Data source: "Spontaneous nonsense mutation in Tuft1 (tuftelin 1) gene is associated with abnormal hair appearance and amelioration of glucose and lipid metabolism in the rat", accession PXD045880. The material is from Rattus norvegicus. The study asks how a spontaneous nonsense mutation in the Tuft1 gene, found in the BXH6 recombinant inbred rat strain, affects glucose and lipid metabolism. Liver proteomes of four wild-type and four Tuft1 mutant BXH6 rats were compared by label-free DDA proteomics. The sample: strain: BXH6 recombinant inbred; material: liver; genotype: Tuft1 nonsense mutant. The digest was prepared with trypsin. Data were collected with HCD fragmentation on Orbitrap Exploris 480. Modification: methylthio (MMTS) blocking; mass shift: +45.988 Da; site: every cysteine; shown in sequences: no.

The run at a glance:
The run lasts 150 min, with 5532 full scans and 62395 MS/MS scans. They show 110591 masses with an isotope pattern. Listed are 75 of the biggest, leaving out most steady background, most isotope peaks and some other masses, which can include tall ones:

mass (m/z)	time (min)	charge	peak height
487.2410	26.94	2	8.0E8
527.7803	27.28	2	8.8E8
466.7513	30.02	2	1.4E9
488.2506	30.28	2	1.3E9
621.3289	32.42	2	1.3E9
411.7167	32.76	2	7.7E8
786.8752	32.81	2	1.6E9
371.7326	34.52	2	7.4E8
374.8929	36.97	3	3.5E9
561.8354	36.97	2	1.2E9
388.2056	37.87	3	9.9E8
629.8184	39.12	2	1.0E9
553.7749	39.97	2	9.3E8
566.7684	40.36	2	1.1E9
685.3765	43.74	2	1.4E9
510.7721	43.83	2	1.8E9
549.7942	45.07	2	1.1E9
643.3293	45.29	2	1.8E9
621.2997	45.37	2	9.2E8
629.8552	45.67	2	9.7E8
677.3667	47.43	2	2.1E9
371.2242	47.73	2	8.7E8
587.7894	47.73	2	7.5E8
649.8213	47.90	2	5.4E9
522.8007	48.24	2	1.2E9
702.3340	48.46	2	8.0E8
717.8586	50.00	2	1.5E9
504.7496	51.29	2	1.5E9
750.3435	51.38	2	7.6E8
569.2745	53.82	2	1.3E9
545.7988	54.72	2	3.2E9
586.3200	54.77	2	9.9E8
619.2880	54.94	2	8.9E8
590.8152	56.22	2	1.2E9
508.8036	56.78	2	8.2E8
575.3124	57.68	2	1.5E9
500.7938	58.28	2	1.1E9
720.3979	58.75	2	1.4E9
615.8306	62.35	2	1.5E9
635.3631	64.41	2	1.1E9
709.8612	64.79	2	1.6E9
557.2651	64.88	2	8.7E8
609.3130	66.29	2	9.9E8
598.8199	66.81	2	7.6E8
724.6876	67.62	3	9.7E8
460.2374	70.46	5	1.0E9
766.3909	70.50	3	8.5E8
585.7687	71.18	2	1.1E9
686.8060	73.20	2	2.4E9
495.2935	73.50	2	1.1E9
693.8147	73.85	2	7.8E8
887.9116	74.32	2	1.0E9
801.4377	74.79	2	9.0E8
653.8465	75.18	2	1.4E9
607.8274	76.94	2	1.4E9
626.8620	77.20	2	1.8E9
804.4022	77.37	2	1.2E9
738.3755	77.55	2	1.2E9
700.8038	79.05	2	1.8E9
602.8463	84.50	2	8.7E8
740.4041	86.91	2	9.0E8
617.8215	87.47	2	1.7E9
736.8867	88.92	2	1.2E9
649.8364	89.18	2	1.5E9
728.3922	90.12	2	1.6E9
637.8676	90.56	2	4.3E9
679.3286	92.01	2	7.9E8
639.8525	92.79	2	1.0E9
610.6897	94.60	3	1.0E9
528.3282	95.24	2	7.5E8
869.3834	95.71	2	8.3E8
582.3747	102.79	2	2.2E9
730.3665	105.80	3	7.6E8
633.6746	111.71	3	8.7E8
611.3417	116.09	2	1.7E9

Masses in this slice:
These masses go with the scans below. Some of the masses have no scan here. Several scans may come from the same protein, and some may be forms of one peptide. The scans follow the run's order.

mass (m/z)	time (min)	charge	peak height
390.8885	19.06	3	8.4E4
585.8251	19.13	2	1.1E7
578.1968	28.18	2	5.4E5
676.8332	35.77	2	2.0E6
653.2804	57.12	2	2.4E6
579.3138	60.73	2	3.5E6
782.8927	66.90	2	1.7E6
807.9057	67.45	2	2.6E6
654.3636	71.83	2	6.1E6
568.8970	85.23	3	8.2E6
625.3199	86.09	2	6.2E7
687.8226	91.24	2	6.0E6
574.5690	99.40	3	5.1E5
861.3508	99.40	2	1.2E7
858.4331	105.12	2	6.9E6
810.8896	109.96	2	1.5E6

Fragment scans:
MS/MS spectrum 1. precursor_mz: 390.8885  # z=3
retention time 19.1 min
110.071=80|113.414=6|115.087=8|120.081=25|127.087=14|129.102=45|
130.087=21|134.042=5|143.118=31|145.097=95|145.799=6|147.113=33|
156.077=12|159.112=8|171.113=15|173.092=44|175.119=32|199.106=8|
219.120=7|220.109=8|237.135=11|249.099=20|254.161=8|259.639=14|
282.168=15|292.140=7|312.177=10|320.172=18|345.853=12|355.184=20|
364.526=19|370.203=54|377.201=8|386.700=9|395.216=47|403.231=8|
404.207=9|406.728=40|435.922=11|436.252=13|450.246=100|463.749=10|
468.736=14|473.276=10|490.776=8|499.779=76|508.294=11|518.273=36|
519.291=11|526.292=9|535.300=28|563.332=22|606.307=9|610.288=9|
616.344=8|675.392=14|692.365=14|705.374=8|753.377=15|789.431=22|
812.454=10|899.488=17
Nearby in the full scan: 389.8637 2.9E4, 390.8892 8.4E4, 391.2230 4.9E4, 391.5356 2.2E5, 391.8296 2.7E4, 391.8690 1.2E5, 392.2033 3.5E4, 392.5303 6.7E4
Matches:
1. TAVSHRPGAFK [0.90]
Ions assigned:
110.07  imm(H)
120.08  imm(F)
129.10  y1-18
130.09  y1-17
143.12  AV-28 internal
145.10  a2
147.11  y1
171.11  AV internal
173.09  b2
254.16  RP internal
406.73  y7^2
450.25  y8^2
490.78  y9-18^2
499.78  y9^2
519.29  y5
526.29  y10-18^2
535.30  y10^2
675.39  y6
812.45  y7
899.49  y8

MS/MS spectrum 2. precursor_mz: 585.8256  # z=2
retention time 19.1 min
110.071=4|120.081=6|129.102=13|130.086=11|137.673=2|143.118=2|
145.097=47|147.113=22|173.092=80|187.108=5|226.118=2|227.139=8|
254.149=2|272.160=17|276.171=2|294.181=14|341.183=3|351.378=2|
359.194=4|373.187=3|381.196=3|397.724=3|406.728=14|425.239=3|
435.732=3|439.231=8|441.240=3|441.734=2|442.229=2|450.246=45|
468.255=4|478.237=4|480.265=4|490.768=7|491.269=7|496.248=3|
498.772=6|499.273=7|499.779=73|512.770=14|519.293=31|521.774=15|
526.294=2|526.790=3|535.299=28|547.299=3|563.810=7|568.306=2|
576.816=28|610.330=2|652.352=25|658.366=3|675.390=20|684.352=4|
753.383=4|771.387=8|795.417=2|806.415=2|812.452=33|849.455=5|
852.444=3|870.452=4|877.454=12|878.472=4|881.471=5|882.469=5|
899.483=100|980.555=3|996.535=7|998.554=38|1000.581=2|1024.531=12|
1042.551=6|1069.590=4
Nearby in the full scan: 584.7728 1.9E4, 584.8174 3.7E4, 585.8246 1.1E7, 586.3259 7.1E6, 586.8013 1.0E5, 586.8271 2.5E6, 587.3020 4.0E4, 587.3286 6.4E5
Same neutral mass as scan 1, at another charge and at about the same time. Shared peaks include that scan's y5, y6, y7, y7^2, y8, y8^2, y9^2 and y10^2.
Matches:
1. TAVSHRPGAFK [0.99]
Ions assigned:
110.07  imm(H)
120.08  imm(F)
129.10  y1-18
130.09  y1-17
145.10  a2
147.11  y1
173.09  b2
187.11  VS internal
226.12  PGA internal
254.15  b3-18
272.16  b3
276.17  y2-18
294.18  y2
341.18  b4-18
359.19  b4
373.19  PGAF internal
406.73  y7^2
439.23  b9^2
441.24  y8-18^2
441.73  y8-17^2
450.25  y8^2
468.26  a5
478.24  b5-18
480.27  VSHR internal
491.27  y9-17^2
496.25  b5
499.78  y9^2
512.77  b10^2
519.29  y5
526.29  y10-18^2
526.79  y10-17^2
535.30  y10^2
576.82  parent-18^2
652.35  b6
658.37  y6-17
675.39  y6
812.45  y7
881.47  y8-18
882.47  y8-18 isotope
899.48  y8
996.54  a10
998.55  y9
1024.53  b10
1069.59  y10

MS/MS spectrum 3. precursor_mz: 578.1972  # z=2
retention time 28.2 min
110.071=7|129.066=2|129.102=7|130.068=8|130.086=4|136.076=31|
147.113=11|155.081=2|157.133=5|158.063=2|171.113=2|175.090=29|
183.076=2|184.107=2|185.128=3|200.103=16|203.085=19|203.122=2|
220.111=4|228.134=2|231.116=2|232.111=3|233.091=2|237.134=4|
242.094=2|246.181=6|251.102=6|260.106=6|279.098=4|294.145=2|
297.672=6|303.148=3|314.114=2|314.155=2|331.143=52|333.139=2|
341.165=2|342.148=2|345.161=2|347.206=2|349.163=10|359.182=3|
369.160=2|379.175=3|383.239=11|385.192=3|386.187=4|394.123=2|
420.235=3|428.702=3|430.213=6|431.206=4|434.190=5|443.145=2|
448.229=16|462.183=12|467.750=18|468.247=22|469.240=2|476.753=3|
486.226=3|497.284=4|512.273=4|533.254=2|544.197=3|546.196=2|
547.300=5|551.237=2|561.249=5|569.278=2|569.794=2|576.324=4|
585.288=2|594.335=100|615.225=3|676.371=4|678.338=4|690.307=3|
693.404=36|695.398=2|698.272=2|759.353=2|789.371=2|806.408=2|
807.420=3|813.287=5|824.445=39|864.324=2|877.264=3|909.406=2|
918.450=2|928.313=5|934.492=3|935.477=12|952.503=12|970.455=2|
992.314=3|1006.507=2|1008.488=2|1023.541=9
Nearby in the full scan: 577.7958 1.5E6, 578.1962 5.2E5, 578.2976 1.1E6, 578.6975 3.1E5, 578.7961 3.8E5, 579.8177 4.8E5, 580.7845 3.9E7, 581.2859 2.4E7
Matches:
1. YDDM(ox)ATCM(ox)K [0.90]
Ions assigned:
129.10  y1-18
130.09  y1-17
136.08  imm(Y)
147.11  y1
251.10  a2
279.10  b2
294.15  y2
394.12  b3
443.15  y3
544.20  y4
546.20  parent-64^2
615.23  y5
813.29  y7-64
928.31  y8-64
992.31  y8

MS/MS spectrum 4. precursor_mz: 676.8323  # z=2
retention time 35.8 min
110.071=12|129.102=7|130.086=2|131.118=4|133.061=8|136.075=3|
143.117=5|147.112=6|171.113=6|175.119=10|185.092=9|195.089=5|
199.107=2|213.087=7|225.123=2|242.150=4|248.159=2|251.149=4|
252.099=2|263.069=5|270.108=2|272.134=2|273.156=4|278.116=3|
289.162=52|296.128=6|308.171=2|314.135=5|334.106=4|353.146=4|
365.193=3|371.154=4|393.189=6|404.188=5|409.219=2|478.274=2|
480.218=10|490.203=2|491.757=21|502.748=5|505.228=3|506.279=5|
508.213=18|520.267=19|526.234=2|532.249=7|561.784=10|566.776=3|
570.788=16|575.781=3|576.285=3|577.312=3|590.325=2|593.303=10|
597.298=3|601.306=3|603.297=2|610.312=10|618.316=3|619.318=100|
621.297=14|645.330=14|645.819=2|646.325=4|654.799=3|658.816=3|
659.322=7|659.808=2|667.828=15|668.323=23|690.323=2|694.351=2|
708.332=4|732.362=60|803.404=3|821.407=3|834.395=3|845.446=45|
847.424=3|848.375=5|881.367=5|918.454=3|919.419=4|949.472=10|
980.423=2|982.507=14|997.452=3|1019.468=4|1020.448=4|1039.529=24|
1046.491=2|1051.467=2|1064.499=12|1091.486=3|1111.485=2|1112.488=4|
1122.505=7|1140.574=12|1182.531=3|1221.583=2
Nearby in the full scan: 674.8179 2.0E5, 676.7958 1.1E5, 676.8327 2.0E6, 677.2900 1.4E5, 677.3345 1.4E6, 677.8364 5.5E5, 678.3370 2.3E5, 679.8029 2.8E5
Matches:
1. DPTGHLSLQDNR [0.99]
Ions assigned:
110.07  imm(H)
171.11  PT-28 internal
175.12  y1
185.09  a2
195.09  GH internal
199.11  PT internal
213.09  b2
242.15  LQ internal
251.15  HL internal
272.13  y2-17
289.16  y2
308.17  GHL internal
314.14  b3
353.15  b4-18
371.15  b4
393.19  PTGH internal
404.19  y3
409.22  TGHL internal
480.22  a5
490.20  b5-18
491.76  y8^2
508.21  b5
520.27  y9^2
532.25  y4
561.78  y10-18^2
570.79  y10^2
593.30  a6
610.31  y11-18^2
619.32  y11^2
621.30  b6
645.33  y5
667.83  parent-18^2
668.32  parent-17^2
690.32  b7-18
708.33  b7
732.36  y6
803.40  b8-18
821.41  b8
845.45  y7
949.47  b9
982.51  y8
1039.53  y9
1046.49  b10-18
1064.50  b10
1140.57  y10

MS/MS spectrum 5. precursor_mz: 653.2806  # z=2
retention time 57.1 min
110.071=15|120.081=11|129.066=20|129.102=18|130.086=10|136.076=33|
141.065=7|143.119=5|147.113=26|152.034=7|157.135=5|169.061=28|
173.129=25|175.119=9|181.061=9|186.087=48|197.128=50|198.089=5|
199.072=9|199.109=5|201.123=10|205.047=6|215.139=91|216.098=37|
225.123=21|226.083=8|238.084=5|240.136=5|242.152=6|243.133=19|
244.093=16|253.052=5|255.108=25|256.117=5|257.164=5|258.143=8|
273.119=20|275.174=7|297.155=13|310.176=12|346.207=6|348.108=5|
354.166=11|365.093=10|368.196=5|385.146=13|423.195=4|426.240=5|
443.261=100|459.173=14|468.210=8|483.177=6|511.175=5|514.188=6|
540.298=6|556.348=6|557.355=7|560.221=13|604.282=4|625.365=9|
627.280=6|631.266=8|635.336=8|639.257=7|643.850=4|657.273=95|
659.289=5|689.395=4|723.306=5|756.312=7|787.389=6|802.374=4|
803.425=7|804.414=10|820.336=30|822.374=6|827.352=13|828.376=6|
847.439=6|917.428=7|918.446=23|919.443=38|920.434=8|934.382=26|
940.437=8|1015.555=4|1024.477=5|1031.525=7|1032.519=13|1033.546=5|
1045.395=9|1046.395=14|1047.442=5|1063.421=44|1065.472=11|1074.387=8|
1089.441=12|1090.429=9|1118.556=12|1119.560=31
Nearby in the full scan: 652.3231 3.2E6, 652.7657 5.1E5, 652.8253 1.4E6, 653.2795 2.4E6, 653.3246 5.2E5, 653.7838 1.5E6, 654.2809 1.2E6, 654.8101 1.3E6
Matches:
1. EIENYPTCYK [0.99]
Ions assigned:
129.10  y1-18
130.09  y1-17
136.08  imm(Y)
147.11  y1
215.14  a2
225.12  b2-18
243.13  b2
310.18  y2
354.17  b3-18
459.17  y3
468.21  b4-18
560.22  y4
631.27  b5-18
639.26  y5-18
657.27  y5
820.34  y6
934.38  y7
1046.40  y8-17
1063.42  y8

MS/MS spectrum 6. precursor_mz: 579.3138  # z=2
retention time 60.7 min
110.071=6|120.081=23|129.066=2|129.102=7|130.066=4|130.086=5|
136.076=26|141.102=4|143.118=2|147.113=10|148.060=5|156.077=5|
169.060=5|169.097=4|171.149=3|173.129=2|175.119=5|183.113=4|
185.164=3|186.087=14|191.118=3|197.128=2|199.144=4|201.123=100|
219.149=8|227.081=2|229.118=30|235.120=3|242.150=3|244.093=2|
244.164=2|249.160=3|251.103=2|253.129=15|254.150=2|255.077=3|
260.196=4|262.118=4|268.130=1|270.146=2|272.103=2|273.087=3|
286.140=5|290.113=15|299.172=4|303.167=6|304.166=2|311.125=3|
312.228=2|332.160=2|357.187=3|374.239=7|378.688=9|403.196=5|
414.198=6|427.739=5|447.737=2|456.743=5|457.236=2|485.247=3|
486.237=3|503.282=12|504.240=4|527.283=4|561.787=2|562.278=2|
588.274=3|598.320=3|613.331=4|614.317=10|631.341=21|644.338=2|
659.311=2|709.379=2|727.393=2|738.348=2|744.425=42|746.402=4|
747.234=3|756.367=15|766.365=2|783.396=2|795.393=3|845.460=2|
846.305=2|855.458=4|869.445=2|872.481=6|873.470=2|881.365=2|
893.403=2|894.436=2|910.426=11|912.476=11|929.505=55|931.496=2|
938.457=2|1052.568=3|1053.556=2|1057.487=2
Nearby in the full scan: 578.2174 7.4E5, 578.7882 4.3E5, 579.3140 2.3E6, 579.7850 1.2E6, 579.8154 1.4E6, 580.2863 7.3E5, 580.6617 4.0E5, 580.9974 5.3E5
Matches:
1. DLGQLQENLK [0.99]
Ions assigned:
129.10  y1-18
130.09  y1-17
147.11  y1
186.09  GQ internal
201.12  a2
229.12  b2
242.15  QL internal
244.09  EN internal
260.20  y2
268.13  b3-18
286.14  b3
299.17  LGQ internal
374.24  y3
414.20  b4
427.74  y7-18^2
456.74  y8-17^2
503.28  y4
527.28  b5
613.33  y5-18
614.32  y5-17
631.34  y5
727.39  y6-17
744.43  y6
766.37  b7-18
855.46  y7-17
872.48  y7
912.48  y8-17
929.51  y8

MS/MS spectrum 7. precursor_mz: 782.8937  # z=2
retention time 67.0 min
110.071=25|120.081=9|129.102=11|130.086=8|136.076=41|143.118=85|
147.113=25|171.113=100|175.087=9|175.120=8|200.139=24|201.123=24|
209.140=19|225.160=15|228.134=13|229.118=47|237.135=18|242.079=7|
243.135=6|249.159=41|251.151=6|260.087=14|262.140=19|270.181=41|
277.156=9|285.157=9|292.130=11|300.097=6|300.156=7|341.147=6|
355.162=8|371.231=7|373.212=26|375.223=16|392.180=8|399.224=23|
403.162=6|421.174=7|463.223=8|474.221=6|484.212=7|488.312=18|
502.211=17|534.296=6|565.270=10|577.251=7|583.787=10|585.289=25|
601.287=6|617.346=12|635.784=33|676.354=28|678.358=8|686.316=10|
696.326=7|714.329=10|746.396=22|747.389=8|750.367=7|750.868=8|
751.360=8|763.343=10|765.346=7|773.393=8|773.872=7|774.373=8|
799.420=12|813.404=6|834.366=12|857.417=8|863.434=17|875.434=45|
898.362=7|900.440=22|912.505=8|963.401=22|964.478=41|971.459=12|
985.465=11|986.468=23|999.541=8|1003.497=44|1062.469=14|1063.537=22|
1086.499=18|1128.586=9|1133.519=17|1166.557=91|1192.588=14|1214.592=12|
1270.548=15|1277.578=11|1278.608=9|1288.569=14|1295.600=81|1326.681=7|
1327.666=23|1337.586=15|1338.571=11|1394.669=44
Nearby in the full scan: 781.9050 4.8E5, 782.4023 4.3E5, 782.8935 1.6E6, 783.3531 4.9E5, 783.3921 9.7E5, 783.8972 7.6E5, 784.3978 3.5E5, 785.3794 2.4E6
Matches:
1. AVVEYQEEELLDK [0.99]
Ions assigned:
129.10  y1-18
130.09  y1-17
136.08  imm(Y)
143.12  a2
147.11  y1
171.11  b2
201.12  VE-28 internal
229.12  VE internal
243.14  EL internal
262.14  y2
270.18  b3
292.13  YQ internal
371.23  a4
375.22  y3
392.18  VEY internal
399.22  b4
403.16  EYQ-18 internal
421.17  EYQ internal
488.31  y4
583.79  y9^2
617.35  y5
746.40  y6
774.37  parent-17^2
857.42  y7-18
875.43  y7
986.47  y8-17
1003.50  y8
1166.56  y9
1277.58  y10-18
1295.60  y10
1394.67  y11

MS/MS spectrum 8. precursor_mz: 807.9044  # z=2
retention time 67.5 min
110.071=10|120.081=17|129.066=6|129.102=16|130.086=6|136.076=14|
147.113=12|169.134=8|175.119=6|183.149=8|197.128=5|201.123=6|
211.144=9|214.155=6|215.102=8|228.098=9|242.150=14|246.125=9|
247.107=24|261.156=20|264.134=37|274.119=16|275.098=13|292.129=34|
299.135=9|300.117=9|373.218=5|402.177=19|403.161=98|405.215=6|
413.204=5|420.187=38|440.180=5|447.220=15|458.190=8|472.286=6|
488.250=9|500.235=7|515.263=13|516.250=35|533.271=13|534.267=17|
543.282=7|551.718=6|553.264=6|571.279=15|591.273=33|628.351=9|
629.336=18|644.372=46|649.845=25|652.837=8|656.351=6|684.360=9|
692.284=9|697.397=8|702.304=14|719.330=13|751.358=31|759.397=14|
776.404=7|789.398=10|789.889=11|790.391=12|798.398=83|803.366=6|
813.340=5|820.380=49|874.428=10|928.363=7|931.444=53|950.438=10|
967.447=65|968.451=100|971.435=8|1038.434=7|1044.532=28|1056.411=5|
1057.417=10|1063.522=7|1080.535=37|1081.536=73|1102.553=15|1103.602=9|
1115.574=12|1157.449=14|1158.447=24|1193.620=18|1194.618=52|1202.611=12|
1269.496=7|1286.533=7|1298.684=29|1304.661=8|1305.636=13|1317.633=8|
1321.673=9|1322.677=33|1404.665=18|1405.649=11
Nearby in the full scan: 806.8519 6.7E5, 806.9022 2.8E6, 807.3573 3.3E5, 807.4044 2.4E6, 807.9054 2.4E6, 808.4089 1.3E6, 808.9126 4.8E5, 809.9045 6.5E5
Matches:
1. LPSDSALGDDPASLTR [0.99]
Ions assigned:
175.12  y1
183.15  a2
211.14  b2
413.20  b4
500.24  b5
543.28  a6
553.26  b6-18
571.28  b6
644.37  y6
684.36  b7
751.36  y15^2
759.40  y7
874.43  y8
931.44  y9
971.44  b10
1044.53  y10
1115.57  y11
1202.61  y12
1317.63  y13
1404.67  y14

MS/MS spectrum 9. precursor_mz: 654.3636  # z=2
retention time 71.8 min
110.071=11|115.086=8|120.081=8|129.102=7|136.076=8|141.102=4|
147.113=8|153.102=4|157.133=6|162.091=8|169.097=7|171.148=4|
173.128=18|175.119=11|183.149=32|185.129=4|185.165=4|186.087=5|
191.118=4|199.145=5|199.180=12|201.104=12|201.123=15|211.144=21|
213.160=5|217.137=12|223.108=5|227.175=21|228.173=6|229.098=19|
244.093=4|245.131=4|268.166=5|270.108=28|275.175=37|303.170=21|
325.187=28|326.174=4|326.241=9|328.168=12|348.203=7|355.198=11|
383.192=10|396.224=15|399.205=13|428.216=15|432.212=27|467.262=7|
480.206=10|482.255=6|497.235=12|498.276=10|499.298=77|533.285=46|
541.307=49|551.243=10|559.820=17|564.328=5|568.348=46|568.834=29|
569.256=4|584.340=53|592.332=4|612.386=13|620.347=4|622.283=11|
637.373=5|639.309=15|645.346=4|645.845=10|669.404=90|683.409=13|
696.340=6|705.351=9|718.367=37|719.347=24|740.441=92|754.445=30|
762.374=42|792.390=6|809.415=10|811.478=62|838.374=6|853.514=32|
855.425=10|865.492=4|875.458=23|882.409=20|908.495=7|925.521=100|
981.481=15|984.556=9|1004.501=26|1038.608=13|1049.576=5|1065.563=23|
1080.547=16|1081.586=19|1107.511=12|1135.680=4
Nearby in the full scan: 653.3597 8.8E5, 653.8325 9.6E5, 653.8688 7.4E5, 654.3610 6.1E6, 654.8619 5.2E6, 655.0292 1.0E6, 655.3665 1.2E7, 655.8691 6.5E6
Matches:
1. GDPLNAAGLPLNR [0.90]
Ions assigned:
175.12  y1
268.17  GLP internal
270.11  b3
325.19  PLN internal
355.20  a4
383.19  b4
396.22  PLNA internal
467.26  PLNAA internal
480.21  b5-17
497.24  b5
499.30  y4
551.24  b6-17
559.82  y11-17^2
612.39  y5
622.28  b7-17
639.31  b7
645.35  parent-18^2
645.85  parent-17^2
669.40  y6
740.44  y7
792.39  b9-17
809.42  b9
811.48  y8
908.50  y9-17
925.52  y9
1038.61  y10

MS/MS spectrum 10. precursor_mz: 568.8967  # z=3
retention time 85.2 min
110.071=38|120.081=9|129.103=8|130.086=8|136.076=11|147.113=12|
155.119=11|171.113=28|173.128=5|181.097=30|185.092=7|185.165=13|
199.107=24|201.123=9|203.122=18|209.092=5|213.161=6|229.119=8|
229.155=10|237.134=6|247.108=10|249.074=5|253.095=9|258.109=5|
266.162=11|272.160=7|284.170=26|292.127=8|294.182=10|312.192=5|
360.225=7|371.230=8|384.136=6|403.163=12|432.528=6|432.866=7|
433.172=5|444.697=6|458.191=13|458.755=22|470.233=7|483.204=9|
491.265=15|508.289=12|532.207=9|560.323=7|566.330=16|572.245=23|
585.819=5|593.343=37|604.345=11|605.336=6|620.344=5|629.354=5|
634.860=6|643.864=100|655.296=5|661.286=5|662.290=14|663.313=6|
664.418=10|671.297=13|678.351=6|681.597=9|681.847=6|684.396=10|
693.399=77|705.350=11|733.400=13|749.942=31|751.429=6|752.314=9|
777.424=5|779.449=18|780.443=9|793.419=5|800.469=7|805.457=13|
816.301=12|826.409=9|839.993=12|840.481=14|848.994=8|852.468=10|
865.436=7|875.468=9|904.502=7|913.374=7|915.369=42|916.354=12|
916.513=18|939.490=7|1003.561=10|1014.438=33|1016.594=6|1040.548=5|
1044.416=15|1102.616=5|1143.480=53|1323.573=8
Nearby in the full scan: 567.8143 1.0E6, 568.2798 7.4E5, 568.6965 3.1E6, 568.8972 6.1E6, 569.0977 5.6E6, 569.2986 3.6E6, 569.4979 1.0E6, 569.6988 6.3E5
Matches:
1. HDKM(ox)EDELEECHK [0.25]
Ions assigned:
110.07  imm(H)
129.10  y1-18
130.09  y1-17
147.11  y1
253.10  b2
266.16  y2-18
284.17  y2
433.17  y3
458.19  y7-18^2
572.25  b9^2
915.37  y7-18
916.35  y7-17
1014.44  b8
1143.48  b9

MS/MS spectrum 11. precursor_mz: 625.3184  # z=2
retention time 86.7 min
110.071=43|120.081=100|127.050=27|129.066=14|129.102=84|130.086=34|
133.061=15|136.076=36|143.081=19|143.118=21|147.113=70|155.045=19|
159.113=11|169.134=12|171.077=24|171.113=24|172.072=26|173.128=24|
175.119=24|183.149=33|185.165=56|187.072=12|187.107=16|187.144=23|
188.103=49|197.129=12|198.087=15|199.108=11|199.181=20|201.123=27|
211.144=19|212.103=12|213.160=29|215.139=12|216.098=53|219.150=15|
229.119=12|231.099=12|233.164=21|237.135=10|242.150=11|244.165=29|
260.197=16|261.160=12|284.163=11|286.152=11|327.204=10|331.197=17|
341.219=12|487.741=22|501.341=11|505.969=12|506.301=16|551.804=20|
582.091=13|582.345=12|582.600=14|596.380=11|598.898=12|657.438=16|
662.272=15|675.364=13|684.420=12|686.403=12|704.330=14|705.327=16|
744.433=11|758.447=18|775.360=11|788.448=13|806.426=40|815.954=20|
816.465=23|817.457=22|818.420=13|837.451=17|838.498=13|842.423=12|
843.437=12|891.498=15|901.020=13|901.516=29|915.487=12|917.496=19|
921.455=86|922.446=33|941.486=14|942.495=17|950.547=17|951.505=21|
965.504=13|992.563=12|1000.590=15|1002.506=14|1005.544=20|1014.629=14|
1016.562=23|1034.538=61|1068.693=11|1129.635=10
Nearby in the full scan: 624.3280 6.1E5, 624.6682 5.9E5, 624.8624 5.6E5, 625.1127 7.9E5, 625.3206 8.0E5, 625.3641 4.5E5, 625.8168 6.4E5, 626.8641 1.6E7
Matches:
1. NTLDCGVQILK [0.99]
Ions assigned:
129.10  y1-18
130.09  y1-17
147.11  y1
188.10  a2
198.09  b2-18
216.10  b2
260.20  y2
341.22  VQI internal
501.34  y4
806.43  y7
921.46  y8
1034.54  y9

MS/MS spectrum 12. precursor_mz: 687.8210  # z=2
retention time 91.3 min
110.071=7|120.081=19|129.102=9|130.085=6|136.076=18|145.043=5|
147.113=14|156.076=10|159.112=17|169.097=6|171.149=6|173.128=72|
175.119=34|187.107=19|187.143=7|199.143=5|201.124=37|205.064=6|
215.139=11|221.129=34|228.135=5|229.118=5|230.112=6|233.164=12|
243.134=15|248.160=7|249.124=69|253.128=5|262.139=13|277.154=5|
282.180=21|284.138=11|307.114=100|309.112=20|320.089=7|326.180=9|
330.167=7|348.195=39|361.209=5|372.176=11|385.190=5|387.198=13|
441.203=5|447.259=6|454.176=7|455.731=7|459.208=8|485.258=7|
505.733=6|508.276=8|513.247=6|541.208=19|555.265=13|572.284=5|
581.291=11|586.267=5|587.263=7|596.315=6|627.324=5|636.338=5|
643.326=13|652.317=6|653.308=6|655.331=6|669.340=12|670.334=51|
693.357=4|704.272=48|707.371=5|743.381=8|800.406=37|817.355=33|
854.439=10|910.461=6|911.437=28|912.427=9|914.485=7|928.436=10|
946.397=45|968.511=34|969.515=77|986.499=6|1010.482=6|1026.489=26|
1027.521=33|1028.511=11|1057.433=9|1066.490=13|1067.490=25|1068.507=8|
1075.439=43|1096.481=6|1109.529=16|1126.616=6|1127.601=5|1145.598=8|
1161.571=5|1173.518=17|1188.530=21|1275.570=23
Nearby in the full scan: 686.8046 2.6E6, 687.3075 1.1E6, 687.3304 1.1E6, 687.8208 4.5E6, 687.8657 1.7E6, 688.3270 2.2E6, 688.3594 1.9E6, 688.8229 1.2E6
Matches:
1. VSLEEIYSGCTK [0.99]
Ions assigned:
129.10  y1-18
130.09  y1-17
136.08  imm(Y)
147.11  y1
159.11  a2
169.10  b2-18
187.11  b2
248.16  y2
282.18  b3-18
330.17  SLE internal
372.18  LEE internal
454.18  y4
459.21  SLEE internal
485.26  LEEI internal
541.21  y5
704.27  y6
817.36  y7
946.40  y8
1057.43  y9-18
1075.44  y9
1188.53  y10
1275.57  y11

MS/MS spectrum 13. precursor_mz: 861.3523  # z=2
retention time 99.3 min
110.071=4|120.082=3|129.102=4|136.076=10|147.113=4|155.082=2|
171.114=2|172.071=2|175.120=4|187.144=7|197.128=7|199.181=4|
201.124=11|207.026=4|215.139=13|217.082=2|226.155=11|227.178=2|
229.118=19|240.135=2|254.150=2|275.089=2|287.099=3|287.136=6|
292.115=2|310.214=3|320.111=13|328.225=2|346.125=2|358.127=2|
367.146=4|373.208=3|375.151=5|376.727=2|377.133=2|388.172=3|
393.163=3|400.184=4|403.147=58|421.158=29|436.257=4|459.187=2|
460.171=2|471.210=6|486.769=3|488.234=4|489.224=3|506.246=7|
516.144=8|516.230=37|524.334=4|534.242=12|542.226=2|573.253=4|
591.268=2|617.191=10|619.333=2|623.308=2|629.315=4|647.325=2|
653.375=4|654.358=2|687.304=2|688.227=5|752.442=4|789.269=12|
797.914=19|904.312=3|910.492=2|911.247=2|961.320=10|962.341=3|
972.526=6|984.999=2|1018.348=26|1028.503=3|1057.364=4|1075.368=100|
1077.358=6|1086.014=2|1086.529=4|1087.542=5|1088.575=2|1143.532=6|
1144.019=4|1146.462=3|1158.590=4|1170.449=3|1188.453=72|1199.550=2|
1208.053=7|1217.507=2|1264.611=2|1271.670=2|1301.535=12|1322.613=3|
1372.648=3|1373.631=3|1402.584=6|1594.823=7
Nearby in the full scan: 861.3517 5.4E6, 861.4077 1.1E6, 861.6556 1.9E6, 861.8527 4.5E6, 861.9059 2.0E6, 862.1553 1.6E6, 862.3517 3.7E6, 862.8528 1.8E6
Matches:
1. GCITIIGGGDTATCCAK [0.99]
Ions assigned:
129.10  y1-18
147.11  y1
171.11  IG internal
172.07  GGG internal
187.14  IT-28 internal
197.13  IT-18 internal
199.18  II-28 internal
201.12  y2-17
207.03  b2
215.14  IT internal
217.08  DT internal
227.18  II internal
287.10  GGGD internal
292.12  a3
310.21  ITI-18 internal
320.11  b3
328.23  ITI internal
367.15  y3
393.16  a4
403.15  b4-18
421.16  b4
506.25  a5
516.14  y4
516.23  b5-18
534.24  b5
617.19  y5
619.33  a6
629.32  b6-18
647.33  b6
688.23  y6
789.27  y7
904.31  y8
961.32  y9
1018.35  y10
1057.36  y11-18
1075.37  y11
1170.45  y12-18
1188.45  y12
1301.54  y13
1402.58  y14

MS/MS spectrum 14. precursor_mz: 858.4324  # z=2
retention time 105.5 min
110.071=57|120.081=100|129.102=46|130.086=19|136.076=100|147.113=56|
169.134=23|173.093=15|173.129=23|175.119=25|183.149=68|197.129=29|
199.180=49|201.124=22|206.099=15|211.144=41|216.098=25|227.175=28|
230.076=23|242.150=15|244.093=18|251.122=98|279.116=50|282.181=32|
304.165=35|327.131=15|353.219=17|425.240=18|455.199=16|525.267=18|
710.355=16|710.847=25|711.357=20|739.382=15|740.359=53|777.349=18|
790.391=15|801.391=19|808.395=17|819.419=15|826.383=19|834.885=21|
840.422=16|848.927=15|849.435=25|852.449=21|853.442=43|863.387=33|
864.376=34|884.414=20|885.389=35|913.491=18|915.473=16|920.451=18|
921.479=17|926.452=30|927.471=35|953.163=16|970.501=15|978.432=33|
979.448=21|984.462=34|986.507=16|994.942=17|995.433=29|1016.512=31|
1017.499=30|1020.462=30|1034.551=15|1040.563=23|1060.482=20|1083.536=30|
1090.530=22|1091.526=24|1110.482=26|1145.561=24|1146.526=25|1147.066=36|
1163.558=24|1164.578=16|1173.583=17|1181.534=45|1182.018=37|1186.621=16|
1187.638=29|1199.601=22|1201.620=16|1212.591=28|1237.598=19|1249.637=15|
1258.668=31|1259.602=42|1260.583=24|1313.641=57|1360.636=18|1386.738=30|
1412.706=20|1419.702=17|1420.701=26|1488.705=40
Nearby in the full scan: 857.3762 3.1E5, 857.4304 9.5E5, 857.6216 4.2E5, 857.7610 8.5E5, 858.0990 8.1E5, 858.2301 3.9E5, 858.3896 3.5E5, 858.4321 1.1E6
Matches:
1. FGVVTEVVM(ox)IYDAEK [0.80]
Ions assigned:
120.08  imm(F)
129.10  y1-18
130.09  y1-17
136.08  imm(Y)
147.11  y1
304.17  b3
849.44  parent-18^2
885.39  y7
984.46  y8
1083.54  y9
1212.59  y10
1249.64  y11-64
1313.64  y11
1412.71  y12

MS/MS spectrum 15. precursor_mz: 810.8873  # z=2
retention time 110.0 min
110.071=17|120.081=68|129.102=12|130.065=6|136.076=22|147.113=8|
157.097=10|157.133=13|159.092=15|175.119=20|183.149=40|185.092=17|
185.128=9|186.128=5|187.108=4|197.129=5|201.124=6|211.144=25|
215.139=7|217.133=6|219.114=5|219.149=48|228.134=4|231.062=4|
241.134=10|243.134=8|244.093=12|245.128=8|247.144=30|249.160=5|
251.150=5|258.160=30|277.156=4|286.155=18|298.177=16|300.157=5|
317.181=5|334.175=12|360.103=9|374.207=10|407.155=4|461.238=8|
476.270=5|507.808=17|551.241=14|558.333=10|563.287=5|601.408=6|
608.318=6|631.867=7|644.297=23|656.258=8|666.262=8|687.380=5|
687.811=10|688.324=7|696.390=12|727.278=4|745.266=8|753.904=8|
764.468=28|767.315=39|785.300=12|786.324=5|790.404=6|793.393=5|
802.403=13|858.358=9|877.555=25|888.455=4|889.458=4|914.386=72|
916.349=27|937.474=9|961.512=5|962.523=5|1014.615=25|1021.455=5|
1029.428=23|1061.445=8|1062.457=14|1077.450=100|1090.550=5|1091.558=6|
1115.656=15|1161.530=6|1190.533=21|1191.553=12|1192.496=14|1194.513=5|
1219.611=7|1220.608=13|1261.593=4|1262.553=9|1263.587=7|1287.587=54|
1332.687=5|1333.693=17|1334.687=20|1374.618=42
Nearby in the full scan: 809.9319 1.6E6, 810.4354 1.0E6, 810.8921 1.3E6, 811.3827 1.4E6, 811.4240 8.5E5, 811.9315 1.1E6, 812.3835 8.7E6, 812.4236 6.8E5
Matches:
1. FVSPIYFTDCNLR [0.99]
Ions assigned:
120.08  imm(F)
136.08  imm(Y)
157.10  SP-28 internal
175.12  y1
183.15  PI-28 internal
185.09  SP internal
187.11  VS internal
211.14  PI internal
219.15  a2
228.13  NL internal
247.14  b2
249.16  IY-28 internal
277.16  IY internal
298.18  SPI internal
334.18  b3
374.21  PIY internal
461.24  SPIY internal
551.24  y4
644.30  y10^2
687.81  y11^2
767.32  y6
914.39  y7
937.47  b8-18
1077.45  y8
1190.53  y9
1287.59  y10
1374.62  y11

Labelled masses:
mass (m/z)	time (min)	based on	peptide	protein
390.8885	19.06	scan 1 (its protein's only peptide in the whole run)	TAVSHRPGAFK	Mydgf (rests on one peptide)
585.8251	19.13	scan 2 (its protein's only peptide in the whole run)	TAVSHRPGAFK	Mydgf (rests on one peptide)
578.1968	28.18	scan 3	YDDM(ox)ATCM(ox)K	Ywhaq
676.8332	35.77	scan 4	DPTGHLSLQDNR	Man2c1
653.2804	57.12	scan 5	EIENYPTCYK	Napg
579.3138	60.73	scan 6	DLGQLQENLK	Ccar1
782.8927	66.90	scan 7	AVVEYQEEELLDK	Ccz1
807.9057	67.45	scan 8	LPSDSALGDDPASLTR	Mgat1
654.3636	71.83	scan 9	GDPLNAAGLPLNR	Asmtl
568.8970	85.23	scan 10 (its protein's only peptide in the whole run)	HDKM(ox)EDELEECHK (only a guess)	Zfp804b, if the peptide is right (rests on one peptide)
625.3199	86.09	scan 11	NTLDCGVQILK	Slc25a1
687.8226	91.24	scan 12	VSLEEIYSGCTK	Dnajb4
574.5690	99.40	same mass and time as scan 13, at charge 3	GCITIIGGGDTATCCAK	Pgk1
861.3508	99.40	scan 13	GCITIIGGGDTATCCAK	Pgk1
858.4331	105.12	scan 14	FGVVTEVVM(ox)IYDAEK (uncertain)	Dazap1, if the peptide is right
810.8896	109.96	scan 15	FVSPIYFTDCNLR	Man2c1

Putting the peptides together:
- Scans 4 and 15: 2 peptides of Alpha-mannosidase 2C1 (Man2c1, P21139). These scans cover residues 20-32 and 1007-1018 of its 1040 residues.